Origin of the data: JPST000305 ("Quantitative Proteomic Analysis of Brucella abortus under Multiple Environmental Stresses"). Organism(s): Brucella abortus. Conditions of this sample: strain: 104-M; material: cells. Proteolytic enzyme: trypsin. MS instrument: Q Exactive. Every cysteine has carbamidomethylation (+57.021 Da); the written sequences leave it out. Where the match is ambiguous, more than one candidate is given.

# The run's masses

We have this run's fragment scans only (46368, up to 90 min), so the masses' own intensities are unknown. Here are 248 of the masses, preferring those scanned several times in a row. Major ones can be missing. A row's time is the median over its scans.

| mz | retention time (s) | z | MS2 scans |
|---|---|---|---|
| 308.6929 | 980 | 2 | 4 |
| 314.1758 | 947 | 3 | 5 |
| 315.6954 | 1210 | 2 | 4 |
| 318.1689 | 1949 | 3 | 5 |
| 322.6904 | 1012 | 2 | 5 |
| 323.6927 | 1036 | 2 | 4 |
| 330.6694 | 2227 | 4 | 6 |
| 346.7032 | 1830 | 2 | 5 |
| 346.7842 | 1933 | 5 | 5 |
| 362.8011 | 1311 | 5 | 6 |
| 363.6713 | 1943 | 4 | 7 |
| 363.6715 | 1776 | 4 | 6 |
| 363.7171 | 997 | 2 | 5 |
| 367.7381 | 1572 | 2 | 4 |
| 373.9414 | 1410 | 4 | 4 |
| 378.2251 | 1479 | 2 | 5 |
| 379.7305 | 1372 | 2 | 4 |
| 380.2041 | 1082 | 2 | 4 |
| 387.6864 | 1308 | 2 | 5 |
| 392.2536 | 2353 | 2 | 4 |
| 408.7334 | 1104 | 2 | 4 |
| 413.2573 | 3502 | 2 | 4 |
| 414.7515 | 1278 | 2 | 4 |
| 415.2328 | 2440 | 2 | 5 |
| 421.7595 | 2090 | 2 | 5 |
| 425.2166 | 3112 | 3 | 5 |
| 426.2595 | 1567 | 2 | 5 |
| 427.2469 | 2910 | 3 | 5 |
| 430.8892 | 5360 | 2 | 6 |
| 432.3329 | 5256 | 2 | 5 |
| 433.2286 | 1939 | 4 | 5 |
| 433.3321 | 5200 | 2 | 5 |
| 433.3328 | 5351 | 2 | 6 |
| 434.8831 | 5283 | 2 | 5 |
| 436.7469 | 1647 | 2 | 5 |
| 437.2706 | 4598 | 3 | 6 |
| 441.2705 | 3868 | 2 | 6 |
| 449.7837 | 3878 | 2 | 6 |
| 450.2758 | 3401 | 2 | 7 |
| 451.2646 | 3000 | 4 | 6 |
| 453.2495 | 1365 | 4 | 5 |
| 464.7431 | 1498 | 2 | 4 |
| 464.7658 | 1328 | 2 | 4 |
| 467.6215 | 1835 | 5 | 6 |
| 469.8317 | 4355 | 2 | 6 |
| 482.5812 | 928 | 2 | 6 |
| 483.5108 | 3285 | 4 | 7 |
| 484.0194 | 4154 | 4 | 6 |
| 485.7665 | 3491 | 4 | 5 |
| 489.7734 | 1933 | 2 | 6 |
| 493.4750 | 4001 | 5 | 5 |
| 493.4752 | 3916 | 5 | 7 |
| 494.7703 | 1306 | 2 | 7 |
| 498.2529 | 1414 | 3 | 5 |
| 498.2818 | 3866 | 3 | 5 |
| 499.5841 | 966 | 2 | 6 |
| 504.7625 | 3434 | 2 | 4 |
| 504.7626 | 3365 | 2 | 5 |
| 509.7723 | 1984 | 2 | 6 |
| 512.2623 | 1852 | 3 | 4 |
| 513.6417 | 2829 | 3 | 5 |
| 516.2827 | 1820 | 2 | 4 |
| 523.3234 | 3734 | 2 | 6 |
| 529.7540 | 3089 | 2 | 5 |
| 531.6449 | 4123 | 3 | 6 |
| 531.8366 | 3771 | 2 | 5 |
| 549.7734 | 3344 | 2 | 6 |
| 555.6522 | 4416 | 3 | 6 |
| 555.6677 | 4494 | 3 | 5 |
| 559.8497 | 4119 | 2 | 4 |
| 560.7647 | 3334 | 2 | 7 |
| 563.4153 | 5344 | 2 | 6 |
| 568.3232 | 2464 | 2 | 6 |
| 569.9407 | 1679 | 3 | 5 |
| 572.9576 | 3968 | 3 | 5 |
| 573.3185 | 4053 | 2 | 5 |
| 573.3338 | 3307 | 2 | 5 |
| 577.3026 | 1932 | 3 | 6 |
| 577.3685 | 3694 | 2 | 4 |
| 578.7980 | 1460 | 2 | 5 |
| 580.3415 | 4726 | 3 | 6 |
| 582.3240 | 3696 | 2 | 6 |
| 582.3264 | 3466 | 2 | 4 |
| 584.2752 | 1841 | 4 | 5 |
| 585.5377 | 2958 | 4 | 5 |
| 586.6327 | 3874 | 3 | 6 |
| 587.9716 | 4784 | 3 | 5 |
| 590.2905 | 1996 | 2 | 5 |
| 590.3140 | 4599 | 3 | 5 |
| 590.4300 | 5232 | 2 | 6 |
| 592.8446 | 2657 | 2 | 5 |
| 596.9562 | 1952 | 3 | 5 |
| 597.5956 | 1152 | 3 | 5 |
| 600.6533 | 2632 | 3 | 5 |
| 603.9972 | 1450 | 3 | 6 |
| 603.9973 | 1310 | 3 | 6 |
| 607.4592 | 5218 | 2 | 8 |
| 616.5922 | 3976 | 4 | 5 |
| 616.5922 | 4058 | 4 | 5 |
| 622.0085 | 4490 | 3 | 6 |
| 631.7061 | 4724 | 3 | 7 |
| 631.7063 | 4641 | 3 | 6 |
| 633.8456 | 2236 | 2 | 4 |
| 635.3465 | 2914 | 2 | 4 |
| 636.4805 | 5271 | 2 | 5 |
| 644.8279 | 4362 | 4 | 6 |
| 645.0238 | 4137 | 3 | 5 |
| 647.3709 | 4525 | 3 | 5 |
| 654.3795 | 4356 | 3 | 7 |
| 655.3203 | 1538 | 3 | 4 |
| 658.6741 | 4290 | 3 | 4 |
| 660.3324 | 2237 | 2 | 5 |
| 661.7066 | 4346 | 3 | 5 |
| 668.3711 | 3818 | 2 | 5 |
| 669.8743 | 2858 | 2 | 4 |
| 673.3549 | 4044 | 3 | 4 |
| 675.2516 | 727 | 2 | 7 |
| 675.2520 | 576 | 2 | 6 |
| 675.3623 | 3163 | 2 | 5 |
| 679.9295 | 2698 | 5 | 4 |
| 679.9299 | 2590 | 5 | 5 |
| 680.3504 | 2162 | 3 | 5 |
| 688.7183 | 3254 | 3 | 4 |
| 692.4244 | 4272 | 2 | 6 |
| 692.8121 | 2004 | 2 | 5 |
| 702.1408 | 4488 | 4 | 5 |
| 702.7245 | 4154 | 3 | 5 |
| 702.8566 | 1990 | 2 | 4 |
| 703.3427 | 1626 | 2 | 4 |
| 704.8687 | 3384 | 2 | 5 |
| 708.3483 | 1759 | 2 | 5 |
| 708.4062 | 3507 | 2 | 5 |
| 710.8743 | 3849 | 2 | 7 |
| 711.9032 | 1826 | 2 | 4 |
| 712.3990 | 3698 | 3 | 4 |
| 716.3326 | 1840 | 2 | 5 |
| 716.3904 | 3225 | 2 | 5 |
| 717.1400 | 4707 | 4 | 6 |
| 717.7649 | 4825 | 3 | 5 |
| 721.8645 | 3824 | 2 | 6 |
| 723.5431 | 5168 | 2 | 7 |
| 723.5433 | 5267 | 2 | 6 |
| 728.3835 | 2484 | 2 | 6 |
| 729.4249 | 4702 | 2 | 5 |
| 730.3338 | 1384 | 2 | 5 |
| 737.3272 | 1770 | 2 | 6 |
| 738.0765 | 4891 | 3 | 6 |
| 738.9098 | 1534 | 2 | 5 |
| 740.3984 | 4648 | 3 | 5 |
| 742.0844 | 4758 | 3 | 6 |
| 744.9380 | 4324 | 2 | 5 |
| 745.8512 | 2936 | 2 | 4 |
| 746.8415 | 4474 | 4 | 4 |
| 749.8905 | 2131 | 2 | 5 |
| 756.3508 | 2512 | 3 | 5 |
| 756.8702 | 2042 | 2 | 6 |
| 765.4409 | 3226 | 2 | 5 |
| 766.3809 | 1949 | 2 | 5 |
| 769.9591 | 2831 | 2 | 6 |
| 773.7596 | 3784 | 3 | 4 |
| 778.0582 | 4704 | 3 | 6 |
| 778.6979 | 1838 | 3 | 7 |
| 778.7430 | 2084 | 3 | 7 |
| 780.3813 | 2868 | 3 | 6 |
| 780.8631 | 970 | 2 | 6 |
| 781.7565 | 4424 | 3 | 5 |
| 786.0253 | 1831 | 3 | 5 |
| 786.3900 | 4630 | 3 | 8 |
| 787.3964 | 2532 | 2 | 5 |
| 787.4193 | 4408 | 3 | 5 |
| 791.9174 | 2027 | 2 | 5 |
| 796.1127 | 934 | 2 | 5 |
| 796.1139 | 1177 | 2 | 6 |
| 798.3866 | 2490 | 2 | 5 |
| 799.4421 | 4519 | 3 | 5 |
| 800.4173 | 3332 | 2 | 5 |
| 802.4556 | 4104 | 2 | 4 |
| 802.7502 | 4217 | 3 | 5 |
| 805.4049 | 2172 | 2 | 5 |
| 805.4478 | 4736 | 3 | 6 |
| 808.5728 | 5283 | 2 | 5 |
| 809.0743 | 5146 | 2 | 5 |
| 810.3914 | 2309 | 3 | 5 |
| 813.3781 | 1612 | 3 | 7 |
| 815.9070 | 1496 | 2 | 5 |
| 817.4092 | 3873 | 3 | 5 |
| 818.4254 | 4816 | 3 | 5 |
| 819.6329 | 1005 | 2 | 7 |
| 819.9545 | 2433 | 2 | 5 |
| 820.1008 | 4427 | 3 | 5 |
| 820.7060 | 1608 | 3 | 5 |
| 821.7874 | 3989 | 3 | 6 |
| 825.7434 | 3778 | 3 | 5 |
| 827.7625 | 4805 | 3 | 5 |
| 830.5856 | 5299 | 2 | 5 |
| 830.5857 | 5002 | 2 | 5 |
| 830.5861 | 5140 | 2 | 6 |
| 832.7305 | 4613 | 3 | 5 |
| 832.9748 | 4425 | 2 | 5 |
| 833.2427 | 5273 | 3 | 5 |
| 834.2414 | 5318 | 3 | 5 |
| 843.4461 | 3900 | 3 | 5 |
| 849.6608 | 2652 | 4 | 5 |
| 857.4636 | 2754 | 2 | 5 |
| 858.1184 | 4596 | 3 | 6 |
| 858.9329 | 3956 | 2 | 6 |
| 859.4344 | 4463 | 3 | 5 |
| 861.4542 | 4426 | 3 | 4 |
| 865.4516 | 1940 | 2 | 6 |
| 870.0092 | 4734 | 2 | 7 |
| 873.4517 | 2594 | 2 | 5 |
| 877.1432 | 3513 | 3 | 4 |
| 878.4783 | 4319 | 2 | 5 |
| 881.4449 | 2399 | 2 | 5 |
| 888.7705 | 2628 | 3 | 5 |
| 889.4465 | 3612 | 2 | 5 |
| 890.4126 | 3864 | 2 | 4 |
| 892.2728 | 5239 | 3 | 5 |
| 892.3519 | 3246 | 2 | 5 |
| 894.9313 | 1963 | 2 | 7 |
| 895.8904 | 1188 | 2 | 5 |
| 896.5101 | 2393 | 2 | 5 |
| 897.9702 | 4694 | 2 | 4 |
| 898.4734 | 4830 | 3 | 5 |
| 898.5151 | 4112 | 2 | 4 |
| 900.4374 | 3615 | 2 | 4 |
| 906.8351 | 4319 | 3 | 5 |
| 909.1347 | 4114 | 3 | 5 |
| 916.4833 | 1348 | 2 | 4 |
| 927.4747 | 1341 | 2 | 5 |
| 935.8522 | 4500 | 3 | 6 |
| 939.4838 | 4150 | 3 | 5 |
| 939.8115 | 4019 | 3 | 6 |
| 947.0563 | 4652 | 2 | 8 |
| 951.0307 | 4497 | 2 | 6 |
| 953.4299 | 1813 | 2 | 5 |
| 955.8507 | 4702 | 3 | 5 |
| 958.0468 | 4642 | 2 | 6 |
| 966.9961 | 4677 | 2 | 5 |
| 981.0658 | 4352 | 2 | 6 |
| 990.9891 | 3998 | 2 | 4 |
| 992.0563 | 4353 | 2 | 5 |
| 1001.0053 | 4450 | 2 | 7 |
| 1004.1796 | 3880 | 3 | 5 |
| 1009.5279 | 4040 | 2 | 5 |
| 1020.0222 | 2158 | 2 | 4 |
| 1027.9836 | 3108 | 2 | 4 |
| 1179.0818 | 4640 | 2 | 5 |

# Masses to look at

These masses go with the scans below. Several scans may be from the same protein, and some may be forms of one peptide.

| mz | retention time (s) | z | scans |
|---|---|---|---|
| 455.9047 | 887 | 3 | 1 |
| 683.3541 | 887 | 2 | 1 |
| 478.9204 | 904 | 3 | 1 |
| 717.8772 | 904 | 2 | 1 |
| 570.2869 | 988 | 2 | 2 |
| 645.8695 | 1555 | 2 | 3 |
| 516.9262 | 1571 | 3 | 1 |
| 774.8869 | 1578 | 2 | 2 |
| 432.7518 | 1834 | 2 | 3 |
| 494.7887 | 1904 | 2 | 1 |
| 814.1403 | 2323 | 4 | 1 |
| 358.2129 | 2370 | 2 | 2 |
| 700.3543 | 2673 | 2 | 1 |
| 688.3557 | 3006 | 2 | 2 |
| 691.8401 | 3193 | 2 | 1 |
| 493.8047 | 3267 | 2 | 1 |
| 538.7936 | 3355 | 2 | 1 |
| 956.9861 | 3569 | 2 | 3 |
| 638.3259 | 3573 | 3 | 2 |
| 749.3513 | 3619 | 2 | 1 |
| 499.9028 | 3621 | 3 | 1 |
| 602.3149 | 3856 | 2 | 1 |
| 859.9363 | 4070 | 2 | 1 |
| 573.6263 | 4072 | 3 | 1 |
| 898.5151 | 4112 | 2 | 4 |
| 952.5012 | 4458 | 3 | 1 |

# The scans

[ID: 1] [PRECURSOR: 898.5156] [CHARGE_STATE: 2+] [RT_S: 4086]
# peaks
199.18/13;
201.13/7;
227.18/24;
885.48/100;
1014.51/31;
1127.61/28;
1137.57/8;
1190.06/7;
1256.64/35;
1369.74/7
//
Leading candidate: LIVTLELEPGTLVNER
Confidence in the match: very likely
Ions assigned: a2+ at 199.18 | b2+ at 227.18 | y8+ at 885.48 | y9+ at 1014.51 | y10+ at 1127.61 | y11+ at 1256.64 | y12+ at 1369.74

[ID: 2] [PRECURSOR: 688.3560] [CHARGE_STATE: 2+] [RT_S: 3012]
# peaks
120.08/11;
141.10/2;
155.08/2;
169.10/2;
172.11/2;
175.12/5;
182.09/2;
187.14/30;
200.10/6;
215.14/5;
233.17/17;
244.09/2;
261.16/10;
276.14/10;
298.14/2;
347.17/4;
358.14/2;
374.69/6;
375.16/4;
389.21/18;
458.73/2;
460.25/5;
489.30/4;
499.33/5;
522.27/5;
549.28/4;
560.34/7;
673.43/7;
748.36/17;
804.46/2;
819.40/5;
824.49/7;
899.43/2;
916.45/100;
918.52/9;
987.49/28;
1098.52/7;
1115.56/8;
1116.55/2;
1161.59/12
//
Leading candidate: IFQAPAPEAFER
Confidence in the match: near certain
Ions assigned: F immonium at 120.08 | int. AP-CO at 141.10 | int. AP at 169.10 | int. QA-CO at 172.11 | y1+ at 175.12 | int. QA at 200.10 | a2+ at 233.17 | b2+ at 261.16 | int. FQ at 276.14 | int. APE at 298.14 | int. FQA at 347.17 | y6++ at 374.69 | y8++ at 458.73 | b4+ at 460.25 | y4+ at 522.27 | y10-H2O++ at 549.28 | y6+ at 748.36 | y7+ at 819.40 | y8-NH3+ at 899.43 | y8+ at 916.45 | y9+ at 987.49 | y10-NH3+ at 1098.52 | y10+ at 1115.56

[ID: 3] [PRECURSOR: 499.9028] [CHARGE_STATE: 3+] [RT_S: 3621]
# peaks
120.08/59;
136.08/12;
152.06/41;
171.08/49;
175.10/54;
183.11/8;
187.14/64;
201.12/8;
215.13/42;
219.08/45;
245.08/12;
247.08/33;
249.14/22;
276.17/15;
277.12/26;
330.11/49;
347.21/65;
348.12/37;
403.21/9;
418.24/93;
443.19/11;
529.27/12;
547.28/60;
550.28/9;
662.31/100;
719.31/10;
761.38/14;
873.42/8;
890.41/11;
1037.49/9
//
Leading candidate: DMTLFEVDEAATR
Confidence in the match: near certain
Ions assigned: F immonium at 120.08 | a2+ at 219.08 | int. DE at 245.08 | y2+ at 276.17 | int. FE at 277.12 | b3-H2O+ at 330.11 | y3+ at 347.21 | b3+ at 348.12 | y4+ at 418.24 | b4-H2O+ at 443.19 | y5-H2O+ at 529.27 | y5+ at 547.28 | y6+ at 662.31 | b6-H2O+ at 719.31 | y7+ at 761.38 | y9+ at 1037.49

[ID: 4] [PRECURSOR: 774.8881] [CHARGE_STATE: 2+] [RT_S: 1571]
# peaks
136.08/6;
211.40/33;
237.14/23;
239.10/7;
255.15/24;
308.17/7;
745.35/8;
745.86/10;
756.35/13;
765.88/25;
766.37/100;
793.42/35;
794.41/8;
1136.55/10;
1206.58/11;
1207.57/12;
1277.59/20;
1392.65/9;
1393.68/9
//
Leading candidate: RPMQQDSSIYAPR
Confidence in the match: very likely
Ions assigned: Y immonium at 136.08 | b2-NH3+ at 237.14 | y2-NH3+ at 255.15 | b6+ at 756.35 | precursor-H2O++ at 765.88 | precursor-NH3++ at 766.37 | y7+ at 793.42 | b10+ at 1206.58 | b10+ 13C at 1207.57 | b11+ at 1277.59 | y12+ at 1392.65

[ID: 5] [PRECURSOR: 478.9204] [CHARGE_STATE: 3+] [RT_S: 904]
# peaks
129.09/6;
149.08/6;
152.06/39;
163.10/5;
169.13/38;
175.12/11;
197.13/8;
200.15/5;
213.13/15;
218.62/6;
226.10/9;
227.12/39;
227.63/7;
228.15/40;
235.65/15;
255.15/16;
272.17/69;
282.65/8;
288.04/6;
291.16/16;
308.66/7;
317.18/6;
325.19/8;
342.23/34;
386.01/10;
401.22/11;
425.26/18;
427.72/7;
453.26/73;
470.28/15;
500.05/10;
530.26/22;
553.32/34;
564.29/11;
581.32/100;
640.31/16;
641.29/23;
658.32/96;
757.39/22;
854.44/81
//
Leading candidate: RAPQQPVQEEPR
Confidence in the match: near certain
Ions assigned: b3++ at 163.10 | int. PV-CO at 169.13 | y1+ at 175.12 | int. PV at 197.13 | a2+ at 200.15 | b4-NH3++ at 218.62 | b2+ at 228.15 | y2-NH3+ at 255.15 | y2+ at 272.17 | b5-NH3++ at 282.65 | b5++ at 291.16 | y3+ at 401.22 | a4+ at 425.26 | y7++ at 427.72 | b4+ at 453.26 | y4+ at 530.26 | a5+ at 553.32 | b5-NH3+ at 564.29 | b5+ at 581.32 | y5-H2O+ at 640.31 | y5-NH3+ at 641.29 | y5+ at 658.32 | y6+ at 757.39 | y7+ at 854.44

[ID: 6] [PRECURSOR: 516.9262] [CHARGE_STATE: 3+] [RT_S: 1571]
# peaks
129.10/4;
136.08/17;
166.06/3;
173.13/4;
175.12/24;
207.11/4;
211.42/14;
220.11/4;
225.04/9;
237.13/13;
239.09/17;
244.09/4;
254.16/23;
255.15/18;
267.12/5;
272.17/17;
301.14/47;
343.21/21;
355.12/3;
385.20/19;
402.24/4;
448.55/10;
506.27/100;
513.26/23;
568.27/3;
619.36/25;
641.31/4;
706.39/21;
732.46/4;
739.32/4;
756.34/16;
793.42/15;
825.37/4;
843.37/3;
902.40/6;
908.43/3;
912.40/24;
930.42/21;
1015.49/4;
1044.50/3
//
Leading candidate: RPMQQDSSIYAPR
Confidence in the match: near certain
Ions assigned: Y immonium at 136.08 | y1+ at 175.12 | b2-NH3+ at 237.13 | int. QD at 244.09 | b2+ at 254.16 | y2-NH3+ at 255.15 | y2+ at 272.17 | y3+ at 343.21 | b3+ at 385.20 | y4+ at 506.27 | b4+ at 513.26 | y5+ at 619.36 | b5+ at 641.31 | y6+ at 706.39 | b6-NH3+ at 739.32 | b6+ at 756.34 | y7+ at 793.42 | b7-H2O+ at 825.37 | b7+ at 843.37 | y8+ at 908.43 | b8-H2O+ at 912.40 | b8+ at 930.42

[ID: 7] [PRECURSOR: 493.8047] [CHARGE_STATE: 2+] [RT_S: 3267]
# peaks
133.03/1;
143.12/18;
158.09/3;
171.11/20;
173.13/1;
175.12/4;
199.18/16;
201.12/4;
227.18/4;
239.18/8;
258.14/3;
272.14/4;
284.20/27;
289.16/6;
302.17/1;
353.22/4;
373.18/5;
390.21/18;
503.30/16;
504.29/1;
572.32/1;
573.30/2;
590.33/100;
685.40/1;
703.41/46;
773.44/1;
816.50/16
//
Leading candidate: GLLISITGGR
Confidence in the match: near certain
Ions assigned: a2+ at 143.12 | y1-NH3+ at 158.09 | b2+ at 171.11 | int. IS-CO at 173.13 | y1+ at 175.12 | int. LL-CO at 199.18 | int. IS at 201.12 | int. LL at 227.18 | y3-NH3+ at 272.14 | b3+ at 284.20 | y3+ at 289.16 | int. SIT at 302.17 | y4-NH3+ at 373.18 | y4+ at 390.21 | y5+ at 503.30 | y6-H2O+ at 572.32 | y6-NH3+ at 573.30 | y6+ at 590.33 | y7-H2O+ at 685.40 | y7+ at 703.41 | y8+ at 816.50

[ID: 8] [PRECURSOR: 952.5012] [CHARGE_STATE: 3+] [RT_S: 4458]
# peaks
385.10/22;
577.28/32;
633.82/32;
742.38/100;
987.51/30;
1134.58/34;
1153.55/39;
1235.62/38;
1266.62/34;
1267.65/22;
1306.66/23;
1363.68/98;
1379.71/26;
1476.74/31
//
Leading candidate: IREEVDPEANIILGATFDEGLEGVIR
Confidence in the match: very likely
Ions assigned: b10++ at 577.28 | b11++ at 633.82 | b6+ at 742.38 | y9+ at 987.51 | y10+ at 1134.58 | b10+ at 1153.55 | y11+ at 1235.62 | b11+ at 1266.62 | y12+ at 1306.66 | y13+ at 1363.68 | b12+ at 1379.71

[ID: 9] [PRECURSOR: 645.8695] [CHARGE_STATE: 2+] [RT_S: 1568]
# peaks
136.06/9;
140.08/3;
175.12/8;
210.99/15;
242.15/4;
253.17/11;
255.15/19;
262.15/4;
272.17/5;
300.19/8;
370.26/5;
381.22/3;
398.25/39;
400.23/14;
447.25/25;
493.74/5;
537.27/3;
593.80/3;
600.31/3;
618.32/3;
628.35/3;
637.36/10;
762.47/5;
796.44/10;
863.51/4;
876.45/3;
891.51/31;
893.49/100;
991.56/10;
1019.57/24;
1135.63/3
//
Leading candidate: GALRPPVAEQPR
Confidence in the match: near certain
Ions assigned: y1+ at 175.12 | b3+ at 242.15 | y2-NH3+ at 255.15 | y2+ at 272.17 | a4+ at 370.26 | b4-NH3+ at 381.22 | b4+ at 398.25 | y3+ at 400.23 | y8++ at 447.25 | y5+ at 600.31 | precursor-NH3++ at 637.36 | b8+ at 762.47 | y7+ at 796.44 | y8-NH3+ at 876.45 | b9+ at 891.51 | y8+ at 893.49 | b10+ at 1019.57

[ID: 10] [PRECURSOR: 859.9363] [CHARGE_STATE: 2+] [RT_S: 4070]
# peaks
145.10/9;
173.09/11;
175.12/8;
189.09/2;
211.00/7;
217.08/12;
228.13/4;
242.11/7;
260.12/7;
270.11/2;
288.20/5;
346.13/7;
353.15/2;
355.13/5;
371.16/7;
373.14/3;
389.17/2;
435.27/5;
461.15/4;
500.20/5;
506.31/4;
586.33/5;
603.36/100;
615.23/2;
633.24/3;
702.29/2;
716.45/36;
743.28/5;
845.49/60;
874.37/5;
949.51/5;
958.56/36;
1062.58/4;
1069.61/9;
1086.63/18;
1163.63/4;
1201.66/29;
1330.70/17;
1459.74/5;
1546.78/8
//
Leading candidate: TASEEDQLEIPAFLR
Confidence in the match: near certain
Ions assigned: a2+ at 145.10 | b2+ at 173.09 | y1+ at 175.12 | int. SE-CO at 189.09 | int. SE at 217.08 | b3-H2O+ at 242.11 | b3+ at 260.12 | y2+ at 288.20 | int. SEE at 346.13 | int. EDQ-H2O at 355.13 | b4-H2O+ at 371.16 | int. EDQ at 373.14 | b4+ at 389.17 | y3+ at 435.27 | int. SEED at 461.15 | b5-H2O+ at 500.20 | y4+ at 506.31 | y5-NH3+ at 586.33 | y5+ at 603.36 | b6-H2O+ at 615.23 | b6+ at 633.24 | y6+ at 716.45 | b7-H2O+ at 743.28 | y7+ at 845.49 | b8+ at 874.37 | y9-NH3+ at 1069.61 | y9+ at 1086.63 | y10+ at 1201.66 | y11+ at 1330.70 | y12+ at 1459.74 | y13+ at 1546.78

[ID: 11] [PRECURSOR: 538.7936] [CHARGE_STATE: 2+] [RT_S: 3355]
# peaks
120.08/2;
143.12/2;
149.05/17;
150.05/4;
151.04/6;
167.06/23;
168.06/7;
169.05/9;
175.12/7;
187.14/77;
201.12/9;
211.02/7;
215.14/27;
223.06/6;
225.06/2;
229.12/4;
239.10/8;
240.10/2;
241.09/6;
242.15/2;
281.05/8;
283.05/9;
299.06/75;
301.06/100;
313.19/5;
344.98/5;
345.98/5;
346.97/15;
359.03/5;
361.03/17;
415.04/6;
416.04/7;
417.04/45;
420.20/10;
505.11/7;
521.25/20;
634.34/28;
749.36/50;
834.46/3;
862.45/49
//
Leading candidate: TLIDLTGMGR
Confidence in the match: near certain
Ions assigned: y1+ at 175.12 | a2+ at 187.14 | b2+ at 215.14 | y4+ at 420.20 | y5+ at 521.25 | y6+ at 634.34 | y7+ at 749.36 | y8+ at 862.45

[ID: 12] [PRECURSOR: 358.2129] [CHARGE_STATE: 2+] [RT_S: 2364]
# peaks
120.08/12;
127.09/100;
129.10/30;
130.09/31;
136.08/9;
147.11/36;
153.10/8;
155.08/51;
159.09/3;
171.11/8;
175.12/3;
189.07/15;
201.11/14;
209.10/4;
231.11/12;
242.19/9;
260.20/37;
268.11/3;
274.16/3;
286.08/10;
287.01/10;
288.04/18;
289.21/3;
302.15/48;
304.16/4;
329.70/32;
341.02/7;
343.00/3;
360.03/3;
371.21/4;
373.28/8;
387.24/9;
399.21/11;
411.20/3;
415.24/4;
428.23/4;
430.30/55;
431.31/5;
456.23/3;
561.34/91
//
Leading candidate: GPMGLLK
Confidence in the match: near certain
Ions assigned: a2+ at 127.09 | y1-H2O+ at 129.10 | y1-NH3+ at 130.09 | y1+ at 147.11 | b2+ at 155.08 | int. GL at 171.11 | int. MG at 189.07 | y2-H2O+ at 242.19 | y2+ at 260.20 | b3-H2O+ at 268.11 | int. MGL at 302.15 | y6++ at 329.70 | y3+ at 373.28 | int. PMGL at 399.21 | int. MGLL at 415.24 | a5+ at 428.23 | y4+ at 430.30 | b5+ at 456.23 | y5+ at 561.34

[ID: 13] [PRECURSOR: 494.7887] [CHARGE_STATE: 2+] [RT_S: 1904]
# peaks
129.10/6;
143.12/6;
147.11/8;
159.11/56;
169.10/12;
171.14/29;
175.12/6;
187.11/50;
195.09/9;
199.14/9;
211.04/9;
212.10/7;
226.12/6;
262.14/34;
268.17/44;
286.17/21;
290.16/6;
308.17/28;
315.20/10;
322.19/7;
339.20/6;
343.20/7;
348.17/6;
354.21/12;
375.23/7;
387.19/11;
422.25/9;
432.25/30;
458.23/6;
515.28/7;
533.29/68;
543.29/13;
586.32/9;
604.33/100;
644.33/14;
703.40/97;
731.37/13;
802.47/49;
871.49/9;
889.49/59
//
Leading candidate: VSVVATGIDK
Confidence in the match: near certain
Ions assigned: y1-H2O+ at 129.10 | y1+ at 147.11 | a2+ at 159.11 | b2-H2O+ at 169.10 | b2+ at 187.11 | int. VV at 199.14 | y2+ at 262.14 | b3-H2O+ at 268.17 | b3+ at 286.17 | y7-H2O++ at 343.20 | y3+ at 375.23 | int. TGID at 387.19 | y4+ at 432.25 | y5-H2O+ at 515.28 | y5+ at 533.29 | y6-H2O+ at 586.32 | y6+ at 604.33 | y7+ at 703.40 | y8+ at 802.47 | y9-H2O+ at 871.49 | y9+ at 889.49

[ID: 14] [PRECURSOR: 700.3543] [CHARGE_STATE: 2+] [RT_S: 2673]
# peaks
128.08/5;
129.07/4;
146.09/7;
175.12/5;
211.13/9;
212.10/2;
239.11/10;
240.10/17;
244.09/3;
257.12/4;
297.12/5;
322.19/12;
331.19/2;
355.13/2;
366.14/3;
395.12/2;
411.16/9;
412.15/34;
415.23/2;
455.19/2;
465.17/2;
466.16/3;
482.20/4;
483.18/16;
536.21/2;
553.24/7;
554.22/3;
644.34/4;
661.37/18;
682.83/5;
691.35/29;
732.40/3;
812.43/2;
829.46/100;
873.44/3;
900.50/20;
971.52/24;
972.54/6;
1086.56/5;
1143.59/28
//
Leading candidate: QQGDAAPAPLEFR
Confidence in the match: near certain
Ions assigned: y1+ at 175.12 | b2-H2O+ at 239.11 | b2-NH3+ at 240.10 | int. GDA at 244.09 | b2+ at 257.12 | b3-NH3+ at 297.12 | y2+ at 322.19 | b4-H2O+ at 411.16 | b4-NH3+ at 412.15 | y7++ at 415.23 | b5-H2O+ at 482.20 | b5-NH3+ at 483.18 | b6-H2O+ at 553.24 | b6-NH3+ at 554.22 | y5-NH3+ at 644.34 | y5+ at 661.37 | precursor-H2O++ at 691.35 | y6+ at 732.40 | y7-NH3+ at 812.43 | y7+ at 829.46 | y8+ at 900.50 | y10+ at 1086.56 | y11+ at 1143.59

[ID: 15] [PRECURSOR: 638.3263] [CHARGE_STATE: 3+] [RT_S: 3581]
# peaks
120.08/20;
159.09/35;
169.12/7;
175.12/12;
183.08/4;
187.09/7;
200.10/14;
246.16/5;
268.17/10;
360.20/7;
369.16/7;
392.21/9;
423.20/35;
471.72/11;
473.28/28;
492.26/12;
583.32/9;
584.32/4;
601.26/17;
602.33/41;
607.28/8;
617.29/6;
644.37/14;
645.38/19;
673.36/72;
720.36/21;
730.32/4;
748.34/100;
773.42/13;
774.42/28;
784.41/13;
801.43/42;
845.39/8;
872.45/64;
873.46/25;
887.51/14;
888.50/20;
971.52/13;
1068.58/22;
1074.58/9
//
Leading candidate: MPAVSDFPPVAQAEINAR
Confidence in the match: near certain
Ions assigned: F immonium at 120.08 | y1+ at 175.12 | int. AQ at 200.10 | y2+ at 246.16 | int. PAV at 268.17 | y3+ at 360.20 | y7-H2O++ at 392.21 | y4+ at 473.28 | y11++ at 583.32 | y5-H2O+ at 584.32 | b6+ at 601.26 | y5+ at 602.33 | int. PAVSDF at 617.29 | y6+ at 673.36 | b7-H2O+ at 730.32 | b7+ at 748.34 | y7+ at 801.43 | b8+ at 845.39 | y9+ at 971.52 | y10+ at 1068.58

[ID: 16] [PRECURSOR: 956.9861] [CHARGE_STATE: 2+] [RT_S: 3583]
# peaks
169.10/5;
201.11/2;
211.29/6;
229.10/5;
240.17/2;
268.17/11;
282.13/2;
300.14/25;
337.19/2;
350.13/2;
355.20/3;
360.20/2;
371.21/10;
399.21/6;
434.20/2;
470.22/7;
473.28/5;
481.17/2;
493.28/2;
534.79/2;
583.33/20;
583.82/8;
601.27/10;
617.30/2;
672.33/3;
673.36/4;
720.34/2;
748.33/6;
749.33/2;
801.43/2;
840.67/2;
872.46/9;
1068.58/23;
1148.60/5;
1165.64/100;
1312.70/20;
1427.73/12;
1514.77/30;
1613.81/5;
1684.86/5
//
Same neutral mass as scan 15, in a different charge state and at about the same time. The peaks in common include scan 15's b6+, b7+, y3+, y4+, y6+, y7+, y10+ and y11++.
Leading candidate: MPAVSDFPPVAQAEINAR
Confidence in the match: near certain
Ions assigned: int. PA at 169.10 | a2+ at 201.11 | b2+ at 229.10 | int. PAV at 268.17 | b3-H2O+ at 282.13 | b3+ at 300.14 | int. SDF at 350.13 | int. PAVS at 355.20 | y3+ at 360.20 | a4+ at 371.21 | b4+ at 399.21 | int. PAVSD at 470.22 | y4+ at 473.28 | y10++ at 534.79 | y11++ at 583.33 | b6+ at 601.27 | int. PAVSDF at 617.30 | y6+ at 673.36 | a7+ at 720.34 | b7+ at 748.33 | y7+ at 801.43 | y8+ at 872.46 | y10+ at 1068.58 | y11-NH3+ at 1148.60 | y11+ at 1165.64 | y12+ at 1312.70 | y13+ at 1427.73 | y14+ at 1514.77 | y16+ at 1684.86

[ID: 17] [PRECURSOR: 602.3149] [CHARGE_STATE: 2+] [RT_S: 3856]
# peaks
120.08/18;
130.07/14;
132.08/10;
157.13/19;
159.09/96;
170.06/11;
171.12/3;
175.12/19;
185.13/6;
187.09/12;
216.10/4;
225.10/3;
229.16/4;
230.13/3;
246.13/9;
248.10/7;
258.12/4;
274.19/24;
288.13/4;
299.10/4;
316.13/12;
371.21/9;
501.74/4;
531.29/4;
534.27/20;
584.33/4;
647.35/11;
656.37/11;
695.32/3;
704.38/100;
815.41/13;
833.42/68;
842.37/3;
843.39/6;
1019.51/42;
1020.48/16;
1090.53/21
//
Leading candidate: LAWEGLMEVR
Confidence in the match: near certain
Ions assigned: a2+ at 157.13 | W immonium at 159.09 | y1+ at 175.12 | b2+ at 185.13 | int. AW-CO at 230.13 | int. AW at 258.12 | y2+ at 274.19 | int. WE-CO at 288.13 | int. WE at 316.13 | b3+ at 371.21 | y8-NH3++ at 501.74 | y4+ at 534.27 | y5+ at 647.35 | y6+ at 704.38 | y7-H2O+ at 815.41 | y7+ at 833.42 | y8+ at 1019.51 | y9+ at 1090.53

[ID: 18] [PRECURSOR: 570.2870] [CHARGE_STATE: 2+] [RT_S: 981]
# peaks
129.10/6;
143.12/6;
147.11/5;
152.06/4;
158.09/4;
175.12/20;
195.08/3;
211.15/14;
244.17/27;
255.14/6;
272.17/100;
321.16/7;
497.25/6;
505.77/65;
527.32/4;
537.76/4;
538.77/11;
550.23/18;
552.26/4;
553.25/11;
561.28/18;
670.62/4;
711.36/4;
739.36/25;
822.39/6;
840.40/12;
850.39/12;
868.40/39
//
Leading candidate: EPGMRPAEPR
Confidence in the match: very likely
Ions assigned: y1-NH3+ at 158.09 | y1+ at 175.12 | y2-NH3+ at 255.14 | y2+ at 272.17 | y9-NH3++ at 497.25 | y9++ at 505.77 | precursor-H2O++ at 561.28 | a7+ at 711.36 | b7+ at 739.36 | a8+ at 840.40 | b8-H2O+ at 850.39 | b8+ at 868.40

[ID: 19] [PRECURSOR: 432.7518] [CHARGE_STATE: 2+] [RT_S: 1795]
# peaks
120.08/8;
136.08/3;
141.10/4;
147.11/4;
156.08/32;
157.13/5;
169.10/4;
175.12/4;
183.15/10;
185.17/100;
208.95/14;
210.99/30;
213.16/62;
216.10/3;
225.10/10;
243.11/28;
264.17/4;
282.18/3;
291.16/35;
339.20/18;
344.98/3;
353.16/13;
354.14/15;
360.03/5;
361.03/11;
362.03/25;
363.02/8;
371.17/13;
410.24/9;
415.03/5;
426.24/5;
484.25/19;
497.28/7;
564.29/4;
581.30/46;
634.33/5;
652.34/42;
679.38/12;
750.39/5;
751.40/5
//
Leading candidate: IVAPLQSH
Confidence in the match: near certain
Ions assigned: int. AP-CO at 141.10 | y1+ at 156.08 | int. AP at 169.10 | a2+ at 185.17 | b2+ at 213.16 | int. QS at 216.10 | y2-H2O+ at 225.10 | y2+ at 243.11 | int. APL at 282.18 | y5++ at 291.16 | int. PLQ at 339.20 | y3-H2O+ at 353.16 | y3-NH3+ at 354.14 | y3+ at 371.17 | int. APLQ at 410.24 | int. PLQS at 426.24 | y4+ at 484.25 | y5+ at 581.30 | y6-H2O+ at 634.33 | y6+ at 652.34 | y7+ at 751.40

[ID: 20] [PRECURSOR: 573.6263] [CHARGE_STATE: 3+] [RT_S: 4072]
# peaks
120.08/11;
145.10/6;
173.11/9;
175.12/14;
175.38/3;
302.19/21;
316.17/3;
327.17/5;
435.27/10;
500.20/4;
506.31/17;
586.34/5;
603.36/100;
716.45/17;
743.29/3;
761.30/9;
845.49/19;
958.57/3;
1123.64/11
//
The same neutral mass as scan 10, in a different charge state and at about the same time. The peaks in common include scan 10's y1+, y3+, y4+, y5+, y6+ and y7+.
Leading candidate: TASEEDQLEIPAFLR
Confidence in the match: near certain
Ions assigned: F immonium at 120.08 | a2+ at 145.10 | y1+ at 175.12 | y5++ at 302.19 | int. PAF at 316.17 | y3+ at 435.27 | b5-H2O+ at 500.20 | y4+ at 506.31 | y5-NH3+ at 586.34 | y5+ at 603.36 | y6+ at 716.45 | b7-H2O+ at 743.29 | b7+ at 761.30 | y7+ at 845.49 | y8+ at 958.57

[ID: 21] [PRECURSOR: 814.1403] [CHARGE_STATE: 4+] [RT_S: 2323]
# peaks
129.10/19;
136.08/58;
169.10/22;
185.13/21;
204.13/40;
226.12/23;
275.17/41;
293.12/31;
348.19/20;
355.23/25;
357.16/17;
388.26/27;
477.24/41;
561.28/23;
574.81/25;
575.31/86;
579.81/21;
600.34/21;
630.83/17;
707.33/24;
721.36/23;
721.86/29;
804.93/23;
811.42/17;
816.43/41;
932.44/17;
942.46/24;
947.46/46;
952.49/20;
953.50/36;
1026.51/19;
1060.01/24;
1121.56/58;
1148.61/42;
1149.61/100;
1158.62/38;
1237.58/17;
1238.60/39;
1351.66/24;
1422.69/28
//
Leading candidate: APMQPAQAMHAPQPQQYQQPQMHEQPVR isolated at M+1
Confidence in the match: toss-up
Ions assigned: Y immonium at 136.08 | b2+ at 169.10 | int. PMQ at 357.16 | y9++ at 561.28 | y24+++ at 942.46 | y15++ at 947.46 | y17++ at 1060.01 | y9+ at 1121.56

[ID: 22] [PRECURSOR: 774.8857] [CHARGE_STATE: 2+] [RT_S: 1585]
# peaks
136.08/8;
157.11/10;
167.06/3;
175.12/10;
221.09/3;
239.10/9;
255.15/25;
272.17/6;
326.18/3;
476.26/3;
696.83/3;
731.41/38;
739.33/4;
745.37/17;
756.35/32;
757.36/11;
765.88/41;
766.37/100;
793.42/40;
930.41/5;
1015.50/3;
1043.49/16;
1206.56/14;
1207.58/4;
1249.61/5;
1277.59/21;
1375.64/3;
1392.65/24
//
The same neutral mass as scan 6, in a different charge state and at about the same time. The peaks in common include that scan's b6+, b8+, y1+, y2+ and y7+.
Leading candidate: RPMQQDSSIYAPR
Confidence in the match: near certain
Ions assigned: Y immonium at 136.08 | y1-H2O+ at 157.11 | y1+ at 175.12 | y2-NH3+ at 255.15 | y2+ at 272.17 | y3-NH3+ at 326.18 | y12++ at 696.83 | b6-NH3+ at 739.33 | b6+ at 756.35 | precursor-H2O++ at 765.88 | precursor-NH3++ at 766.37 | y7+ at 793.42 | b8+ at 930.41 | a9+ at 1015.50 | b9+ at 1043.49 | b10+ at 1206.56 | a11+ at 1249.61 | b11+ at 1277.59 | y12-NH3+ at 1375.64 | y12+ at 1392.65

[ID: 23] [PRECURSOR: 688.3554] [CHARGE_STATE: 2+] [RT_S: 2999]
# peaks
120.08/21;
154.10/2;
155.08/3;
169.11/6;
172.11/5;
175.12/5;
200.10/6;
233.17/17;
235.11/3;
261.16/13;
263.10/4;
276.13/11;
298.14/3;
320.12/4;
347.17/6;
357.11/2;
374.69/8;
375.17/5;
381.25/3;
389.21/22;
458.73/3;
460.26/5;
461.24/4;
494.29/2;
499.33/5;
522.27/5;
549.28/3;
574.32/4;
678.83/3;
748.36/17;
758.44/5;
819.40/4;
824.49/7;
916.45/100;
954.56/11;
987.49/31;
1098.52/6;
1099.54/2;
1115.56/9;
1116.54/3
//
Same precursor as scan 2 and at about the same time. Recurring here: that scan's y1+, y4+, y6+, y6++, y7+, y8+, y8++ and y9+.
Leading candidate: IFQAPAPEAFER
Confidence in the match: near certain
Ions assigned: F immonium at 120.08 | int. QA-CO at 172.11 | y1+ at 175.12 | int. QA at 200.10 | a2+ at 233.17 | b2+ at 261.16 | int. FQ at 276.13 | int. APE at 298.14 | int. FQA at 347.17 | y6++ at 374.69 | y8++ at 458.73 | b4+ at 460.26 | y4+ at 522.27 | y10-H2O++ at 549.28 | y6+ at 748.36 | y7+ at 819.40 | y8+ at 916.45 | y9+ at 987.49 | y10-NH3+ at 1098.52

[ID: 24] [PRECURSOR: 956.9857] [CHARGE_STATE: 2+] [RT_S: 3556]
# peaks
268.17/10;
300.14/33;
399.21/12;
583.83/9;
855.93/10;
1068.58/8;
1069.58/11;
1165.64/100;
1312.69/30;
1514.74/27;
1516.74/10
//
Same precursor as scan 16 and at about the same time. Recurring here: scan 16's b3+, b4+, y10+, y11+, y12+ and y14+.
Leading candidate: MPAVSDFPPVAQAEINAR
Confidence in the match: very likely
Ions assigned: int. PAV at 268.17 | b3+ at 300.14 | b4+ at 399.21 | y10+ at 1068.58 | y11+ at 1165.64 | y12+ at 1312.69 | y14+ at 1514.74

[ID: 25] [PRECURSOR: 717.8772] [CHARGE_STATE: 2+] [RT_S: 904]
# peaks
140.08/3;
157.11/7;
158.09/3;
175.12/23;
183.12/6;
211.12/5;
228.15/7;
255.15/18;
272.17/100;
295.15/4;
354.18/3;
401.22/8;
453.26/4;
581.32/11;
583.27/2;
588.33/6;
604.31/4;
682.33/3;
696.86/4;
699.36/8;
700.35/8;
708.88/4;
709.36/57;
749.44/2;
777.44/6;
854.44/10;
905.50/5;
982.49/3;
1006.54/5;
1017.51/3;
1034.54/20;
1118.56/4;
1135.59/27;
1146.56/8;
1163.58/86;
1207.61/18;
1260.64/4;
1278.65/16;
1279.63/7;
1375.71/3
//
Same neutral mass as scan 5, at another charge and at about the same time. The peaks in common include that scan's b2+, b4+, b5+, y1+, y2+, y3+ and y7+.
Leading candidate: RAPQQPVQEEPR
Confidence in the match: near certain
Ions assigned: y1-H2O+ at 157.11 | y1-NH3+ at 158.09 | y1+ at 175.12 | b2-NH3+ at 211.12 | b2+ at 228.15 | y2-NH3+ at 255.15 | y2+ at 272.17 | int. PQQ at 354.18 | y3+ at 401.22 | b4+ at 453.26 | b5+ at 581.32 | int. PVQEE at 583.27 | y10++ at 604.31 | precursor-H2O++ at 708.88 | precursor-NH3++ at 709.36 | a7+ at 749.44 | b7+ at 777.44 | y7+ at 854.44 | b8+ at 905.50 | y8+ at 982.49 | a9+ at 1006.54 | b9-NH3+ at 1017.51 | b9+ at 1034.54 | a10+ at 1135.59 | b10-NH3+ at 1146.56 | b10+ at 1163.58 | y10+ at 1207.61 | b11+ at 1260.64 | y11+ at 1278.65

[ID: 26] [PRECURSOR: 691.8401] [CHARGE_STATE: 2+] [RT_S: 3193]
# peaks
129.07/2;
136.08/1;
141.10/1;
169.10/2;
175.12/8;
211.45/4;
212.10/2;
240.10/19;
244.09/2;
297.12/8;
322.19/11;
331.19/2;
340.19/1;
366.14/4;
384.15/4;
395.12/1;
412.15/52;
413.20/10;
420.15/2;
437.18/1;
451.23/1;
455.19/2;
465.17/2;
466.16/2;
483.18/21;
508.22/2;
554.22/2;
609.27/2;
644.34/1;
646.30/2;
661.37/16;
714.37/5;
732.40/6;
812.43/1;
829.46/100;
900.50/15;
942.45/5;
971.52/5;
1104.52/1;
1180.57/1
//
Relative to scan 14, the neutral mass is about 17.03 Da lighter. Shared peaks include that scan's y1+, y2+, y5+, y6+, y7+ and y8+. Shifted by that mass: scan 14's b2+ to 240.10.
Leading candidate: (-17.03)-QQGDAAPAPLEFR
Confidence in the match: near certain
Ions assigned: int. AP-CO at 141.10 | int. AP at 169.10 | y1+ at 175.12 | a2+ at 212.10 | b2+ at 240.10 | int. GDA at 244.09 | b3+ at 297.12 | y2+ at 322.19 | int. PLE at 340.19 | a4+ at 384.15 | b4-NH3+ at 395.12 | b4+ at 412.15 | y3+ at 451.23 | a5+ at 455.19 | b5-H2O+ at 465.17 | b5-NH3+ at 466.16 | b5+ at 483.18 | b6+ at 554.22 | y5-NH3+ at 644.34 | y5+ at 661.37 | y6+ at 732.40 | y7-NH3+ at 812.43 | y7+ at 829.46 | y8+ at 900.50 | y9+ at 971.52

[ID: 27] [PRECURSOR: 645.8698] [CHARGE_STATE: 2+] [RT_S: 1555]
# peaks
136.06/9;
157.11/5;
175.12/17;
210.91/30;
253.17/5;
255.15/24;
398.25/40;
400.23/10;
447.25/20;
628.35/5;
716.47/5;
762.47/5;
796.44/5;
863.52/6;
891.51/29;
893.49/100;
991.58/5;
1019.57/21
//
The same precursor as scan 9 and at about the same time. Recurring here: scan 9's b8+, b9+, b10+, y1+, y3+, y7+, y8+ and y8++.
Leading candidate: GALRPPVAEQPR
Confidence in the match: near certain
Ions assigned: y1-H2O+ at 157.11 | y1+ at 175.12 | y2-NH3+ at 255.15 | b4+ at 398.25 | y3+ at 400.23 | y8++ at 447.25 | b8+ at 762.47 | y7+ at 796.44 | b9+ at 891.51 | y8+ at 893.49 | a10+ at 991.58 | b10+ at 1019.57

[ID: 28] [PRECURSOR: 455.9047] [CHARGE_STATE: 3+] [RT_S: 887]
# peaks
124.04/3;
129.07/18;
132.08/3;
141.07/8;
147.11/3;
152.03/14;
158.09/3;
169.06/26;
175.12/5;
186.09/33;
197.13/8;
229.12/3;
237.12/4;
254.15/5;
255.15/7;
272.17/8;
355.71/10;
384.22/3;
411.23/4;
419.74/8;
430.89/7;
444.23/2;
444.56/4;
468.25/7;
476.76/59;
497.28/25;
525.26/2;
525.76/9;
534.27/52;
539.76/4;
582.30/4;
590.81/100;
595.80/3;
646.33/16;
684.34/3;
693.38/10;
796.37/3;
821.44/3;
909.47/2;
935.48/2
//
Leading candidate: GQLDNQGRPQPR
Confidence in the match: near certain
Ions assigned: a2+ at 158.09 | b2-NH3+ at 169.06 | y1+ at 175.12 | b2+ at 186.09 | int. LD at 229.12 | y2-NH3+ at 255.15 | y2+ at 272.17 | y6++ at 355.71 | y7-NH3++ at 411.23 | y7++ at 419.74 | y8-NH3++ at 468.25 | y8++ at 476.76 | y4+ at 497.28 | y9-H2O++ at 525.26 | y9-NH3++ at 525.76 | y9++ at 534.27 | y10-NH3++ at 582.30 | y10++ at 590.81 | y11-NH3++ at 646.33 | y6-NH3+ at 693.38 | y7-NH3+ at 821.44 | y8-NH3+ at 935.48

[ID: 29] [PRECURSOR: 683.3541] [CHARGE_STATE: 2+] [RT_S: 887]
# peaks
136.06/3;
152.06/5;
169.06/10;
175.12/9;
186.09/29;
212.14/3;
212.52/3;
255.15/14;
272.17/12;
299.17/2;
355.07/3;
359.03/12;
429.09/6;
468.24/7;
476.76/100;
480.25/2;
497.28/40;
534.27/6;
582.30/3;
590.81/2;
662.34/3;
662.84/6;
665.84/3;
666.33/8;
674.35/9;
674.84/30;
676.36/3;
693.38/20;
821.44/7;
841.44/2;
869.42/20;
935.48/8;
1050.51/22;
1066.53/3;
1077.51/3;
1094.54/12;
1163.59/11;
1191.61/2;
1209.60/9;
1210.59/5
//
The same neutral mass as scan 28, in a different charge state and at about the same time. The peaks in common include that scan's b2+, y1+, y2+, y4+, y8++, y9++ and y10++.
Leading candidate: GQLDNQGRPQPR
Confidence in the match: near certain
Ions assigned: b2-NH3+ at 169.06 | y1+ at 175.12 | b2+ at 186.09 | y2-NH3+ at 255.15 | y2+ at 272.17 | b3+ at 299.17 | y8-NH3++ at 468.24 | y8++ at 476.76 | y4-NH3+ at 480.25 | y4+ at 497.28 | y9++ at 534.27 | y10-NH3++ at 582.30 | y10++ at 590.81 | precursor-H2O++ at 674.35 | precursor-NH3++ at 674.84 | y6-NH3+ at 693.38 | y7-NH3+ at 821.44 | b8+ at 869.42 | y8-NH3+ at 935.48 | y9-NH3+ at 1050.51 | a10+ at 1066.53 | b10-NH3+ at 1077.51 | b10+ at 1094.54 | y10-NH3+ at 1163.59

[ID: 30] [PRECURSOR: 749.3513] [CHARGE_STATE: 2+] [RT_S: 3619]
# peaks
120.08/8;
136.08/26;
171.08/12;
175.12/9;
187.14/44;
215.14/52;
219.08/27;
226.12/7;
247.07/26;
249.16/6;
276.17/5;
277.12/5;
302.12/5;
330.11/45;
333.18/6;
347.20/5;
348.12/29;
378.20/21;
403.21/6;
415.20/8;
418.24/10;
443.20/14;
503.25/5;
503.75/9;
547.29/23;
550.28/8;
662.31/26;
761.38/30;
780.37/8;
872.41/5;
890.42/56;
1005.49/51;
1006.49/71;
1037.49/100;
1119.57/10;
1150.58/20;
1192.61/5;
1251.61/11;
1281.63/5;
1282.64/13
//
The same neutral mass as scan 3, at another charge and at about the same time. Recurring here: scan 3's b3+, y2+, y3+, y4+, y5+, y6+, y7+ and y9+.
Leading candidate: DMTLFEVDEAATR
Confidence in the match: near certain
Ions assigned: F immonium at 120.08 | y1+ at 175.12 | a2+ at 219.08 | b2+ at 247.07 | y2+ at 276.17 | int. FE at 277.12 | b3-H2O+ at 330.11 | y3+ at 347.20 | b3+ at 348.12 | y4+ at 418.24 | b4-H2O+ at 443.20 | y5+ at 547.29 | y6+ at 662.31 | y7+ at 761.38 | y8-H2O+ at 872.41 | y8+ at 890.42 | y9+ at 1037.49 | y10+ at 1150.58
Apparently also in the isolation window: TLYLPQTEFPMR, charge 2, m/z 748.39; its peaks: b3+ at 378.20 | y3+ at 403.21 | y4+ at 550.28 | y8+ at 1005.49 | y10+ at 1281.63

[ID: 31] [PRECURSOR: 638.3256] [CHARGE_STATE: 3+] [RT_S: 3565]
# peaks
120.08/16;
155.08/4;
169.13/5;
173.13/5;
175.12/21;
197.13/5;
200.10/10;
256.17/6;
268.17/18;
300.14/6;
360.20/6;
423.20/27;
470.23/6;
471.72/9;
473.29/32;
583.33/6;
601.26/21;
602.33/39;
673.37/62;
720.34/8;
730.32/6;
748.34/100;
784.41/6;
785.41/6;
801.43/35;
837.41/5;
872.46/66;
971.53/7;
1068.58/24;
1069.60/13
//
Same precursor as scan 15 and at about the same time. The peaks in common include scan 15's y3+, y4+, y5+, y6+, y7+, y9+, y10+ and y11++.
Leading candidate: MPAVSDFPPVAQAEINAR
Confidence in the match: near certain
Ions assigned: F immonium at 120.08 | int. PV-CO at 169.13 | y1+ at 175.12 | int. PV at 197.13 | int. AQ at 200.10 | int. PAV at 268.17 | b3+ at 300.14 | y3+ at 360.20 | int. PAVSD at 470.23 | y4+ at 473.29 | y11++ at 583.33 | b6+ at 601.26 | y5+ at 602.33 | y6+ at 673.37 | a7+ at 720.34 | b7-H2O+ at 730.32 | b7+ at 748.34 | y7-NH3+ at 784.41 | y7+ at 801.43 | y8+ at 872.46 | y9+ at 971.53 | y10+ at 1068.58

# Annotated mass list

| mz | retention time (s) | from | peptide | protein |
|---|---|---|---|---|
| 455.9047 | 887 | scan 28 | GQLDNQGRPQPR | ftsZ |
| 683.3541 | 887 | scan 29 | GQLDNQGRPQPR | ftsZ |
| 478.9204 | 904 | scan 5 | RAPQQPVQEEPR | ftsZ |
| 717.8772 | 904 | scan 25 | RAPQQPVQEEPR | ftsZ |
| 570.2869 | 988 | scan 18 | EPGMRPAEPR | ftsZ |
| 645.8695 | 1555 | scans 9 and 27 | GALRPPVAEQPR | ftsZ |
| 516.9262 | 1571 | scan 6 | RPMQQDSSIYAPR | ftsZ |
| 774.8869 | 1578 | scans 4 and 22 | RPMQQDSSIYAPR | ftsZ |
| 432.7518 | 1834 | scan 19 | IVAPLQSH | Transcriptional regulator, GntR family (Q57B92) |
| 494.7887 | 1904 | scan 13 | VSVVATGIDK | ftsZ |
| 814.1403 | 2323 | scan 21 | APMQPAQAMHAPQPQQYQQPQMHEQPVR isolated at M+1 (uncertain) | ftsZ, if the peptide is right |
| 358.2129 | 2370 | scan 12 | GPMGLLK | ftsZ |
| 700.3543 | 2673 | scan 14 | QQGDAAPAPLEFR | ftsZ |
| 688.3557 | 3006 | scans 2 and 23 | IFQAPAPEAFER | ftsZ |
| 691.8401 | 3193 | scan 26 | (-17.03)-QQGDAAPAPLEFR | ftsZ |
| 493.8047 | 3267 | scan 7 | GLLISITGGR | ftsZ |
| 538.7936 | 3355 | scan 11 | TLIDLTGMGR | Transcriptional regulator, GntR family (Q57B92) |
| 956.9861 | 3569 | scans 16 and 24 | MPAVSDFPPVAQAEINAR | ftsZ |
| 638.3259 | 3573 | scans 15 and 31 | MPAVSDFPPVAQAEINAR | ftsZ |
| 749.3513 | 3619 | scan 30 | DMTLFEVDEAATR | ftsZ |
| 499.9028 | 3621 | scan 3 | DMTLFEVDEAATR | ftsZ |
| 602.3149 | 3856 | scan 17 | LAWEGLMEVR | Transcriptional regulator, GntR family (Q57B92) |
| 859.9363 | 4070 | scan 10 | TASEEDQLEIPAFLR | ftsZ |
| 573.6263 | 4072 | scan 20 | TASEEDQLEIPAFLR | ftsZ |
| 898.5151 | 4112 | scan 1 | LIVTLELEPGTLVNER | Transcriptional regulator, GntR family (Q57B92) |
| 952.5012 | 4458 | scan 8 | IREEVDPEANIILGATFDEGLEGVIR | ftsZ |

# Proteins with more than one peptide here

- Scans 1, 11, 17 and 19: 4 peptides of Transcriptional regulator, GntR family (BruAb1_1775, Q57B92). These scans cover residues 41-66, 76-85 and 172-179 of its 231 residues.
- Scans 2, 3, 4, 5, 6, 7, 8, 9, 10, 12, 13, 14, 15, 16, 18, 20, 22, 23, 24, 25, 26, 27, 28, 29, 30 and 31: 14 peptides of Cell division protein FtsZ (ftsZ, Q57C84). These scans cover residues 263-334, 351-362, 399-410, 451-487, 512-534 and 536-562 of its 566 residues. Scan 21 may belong here too.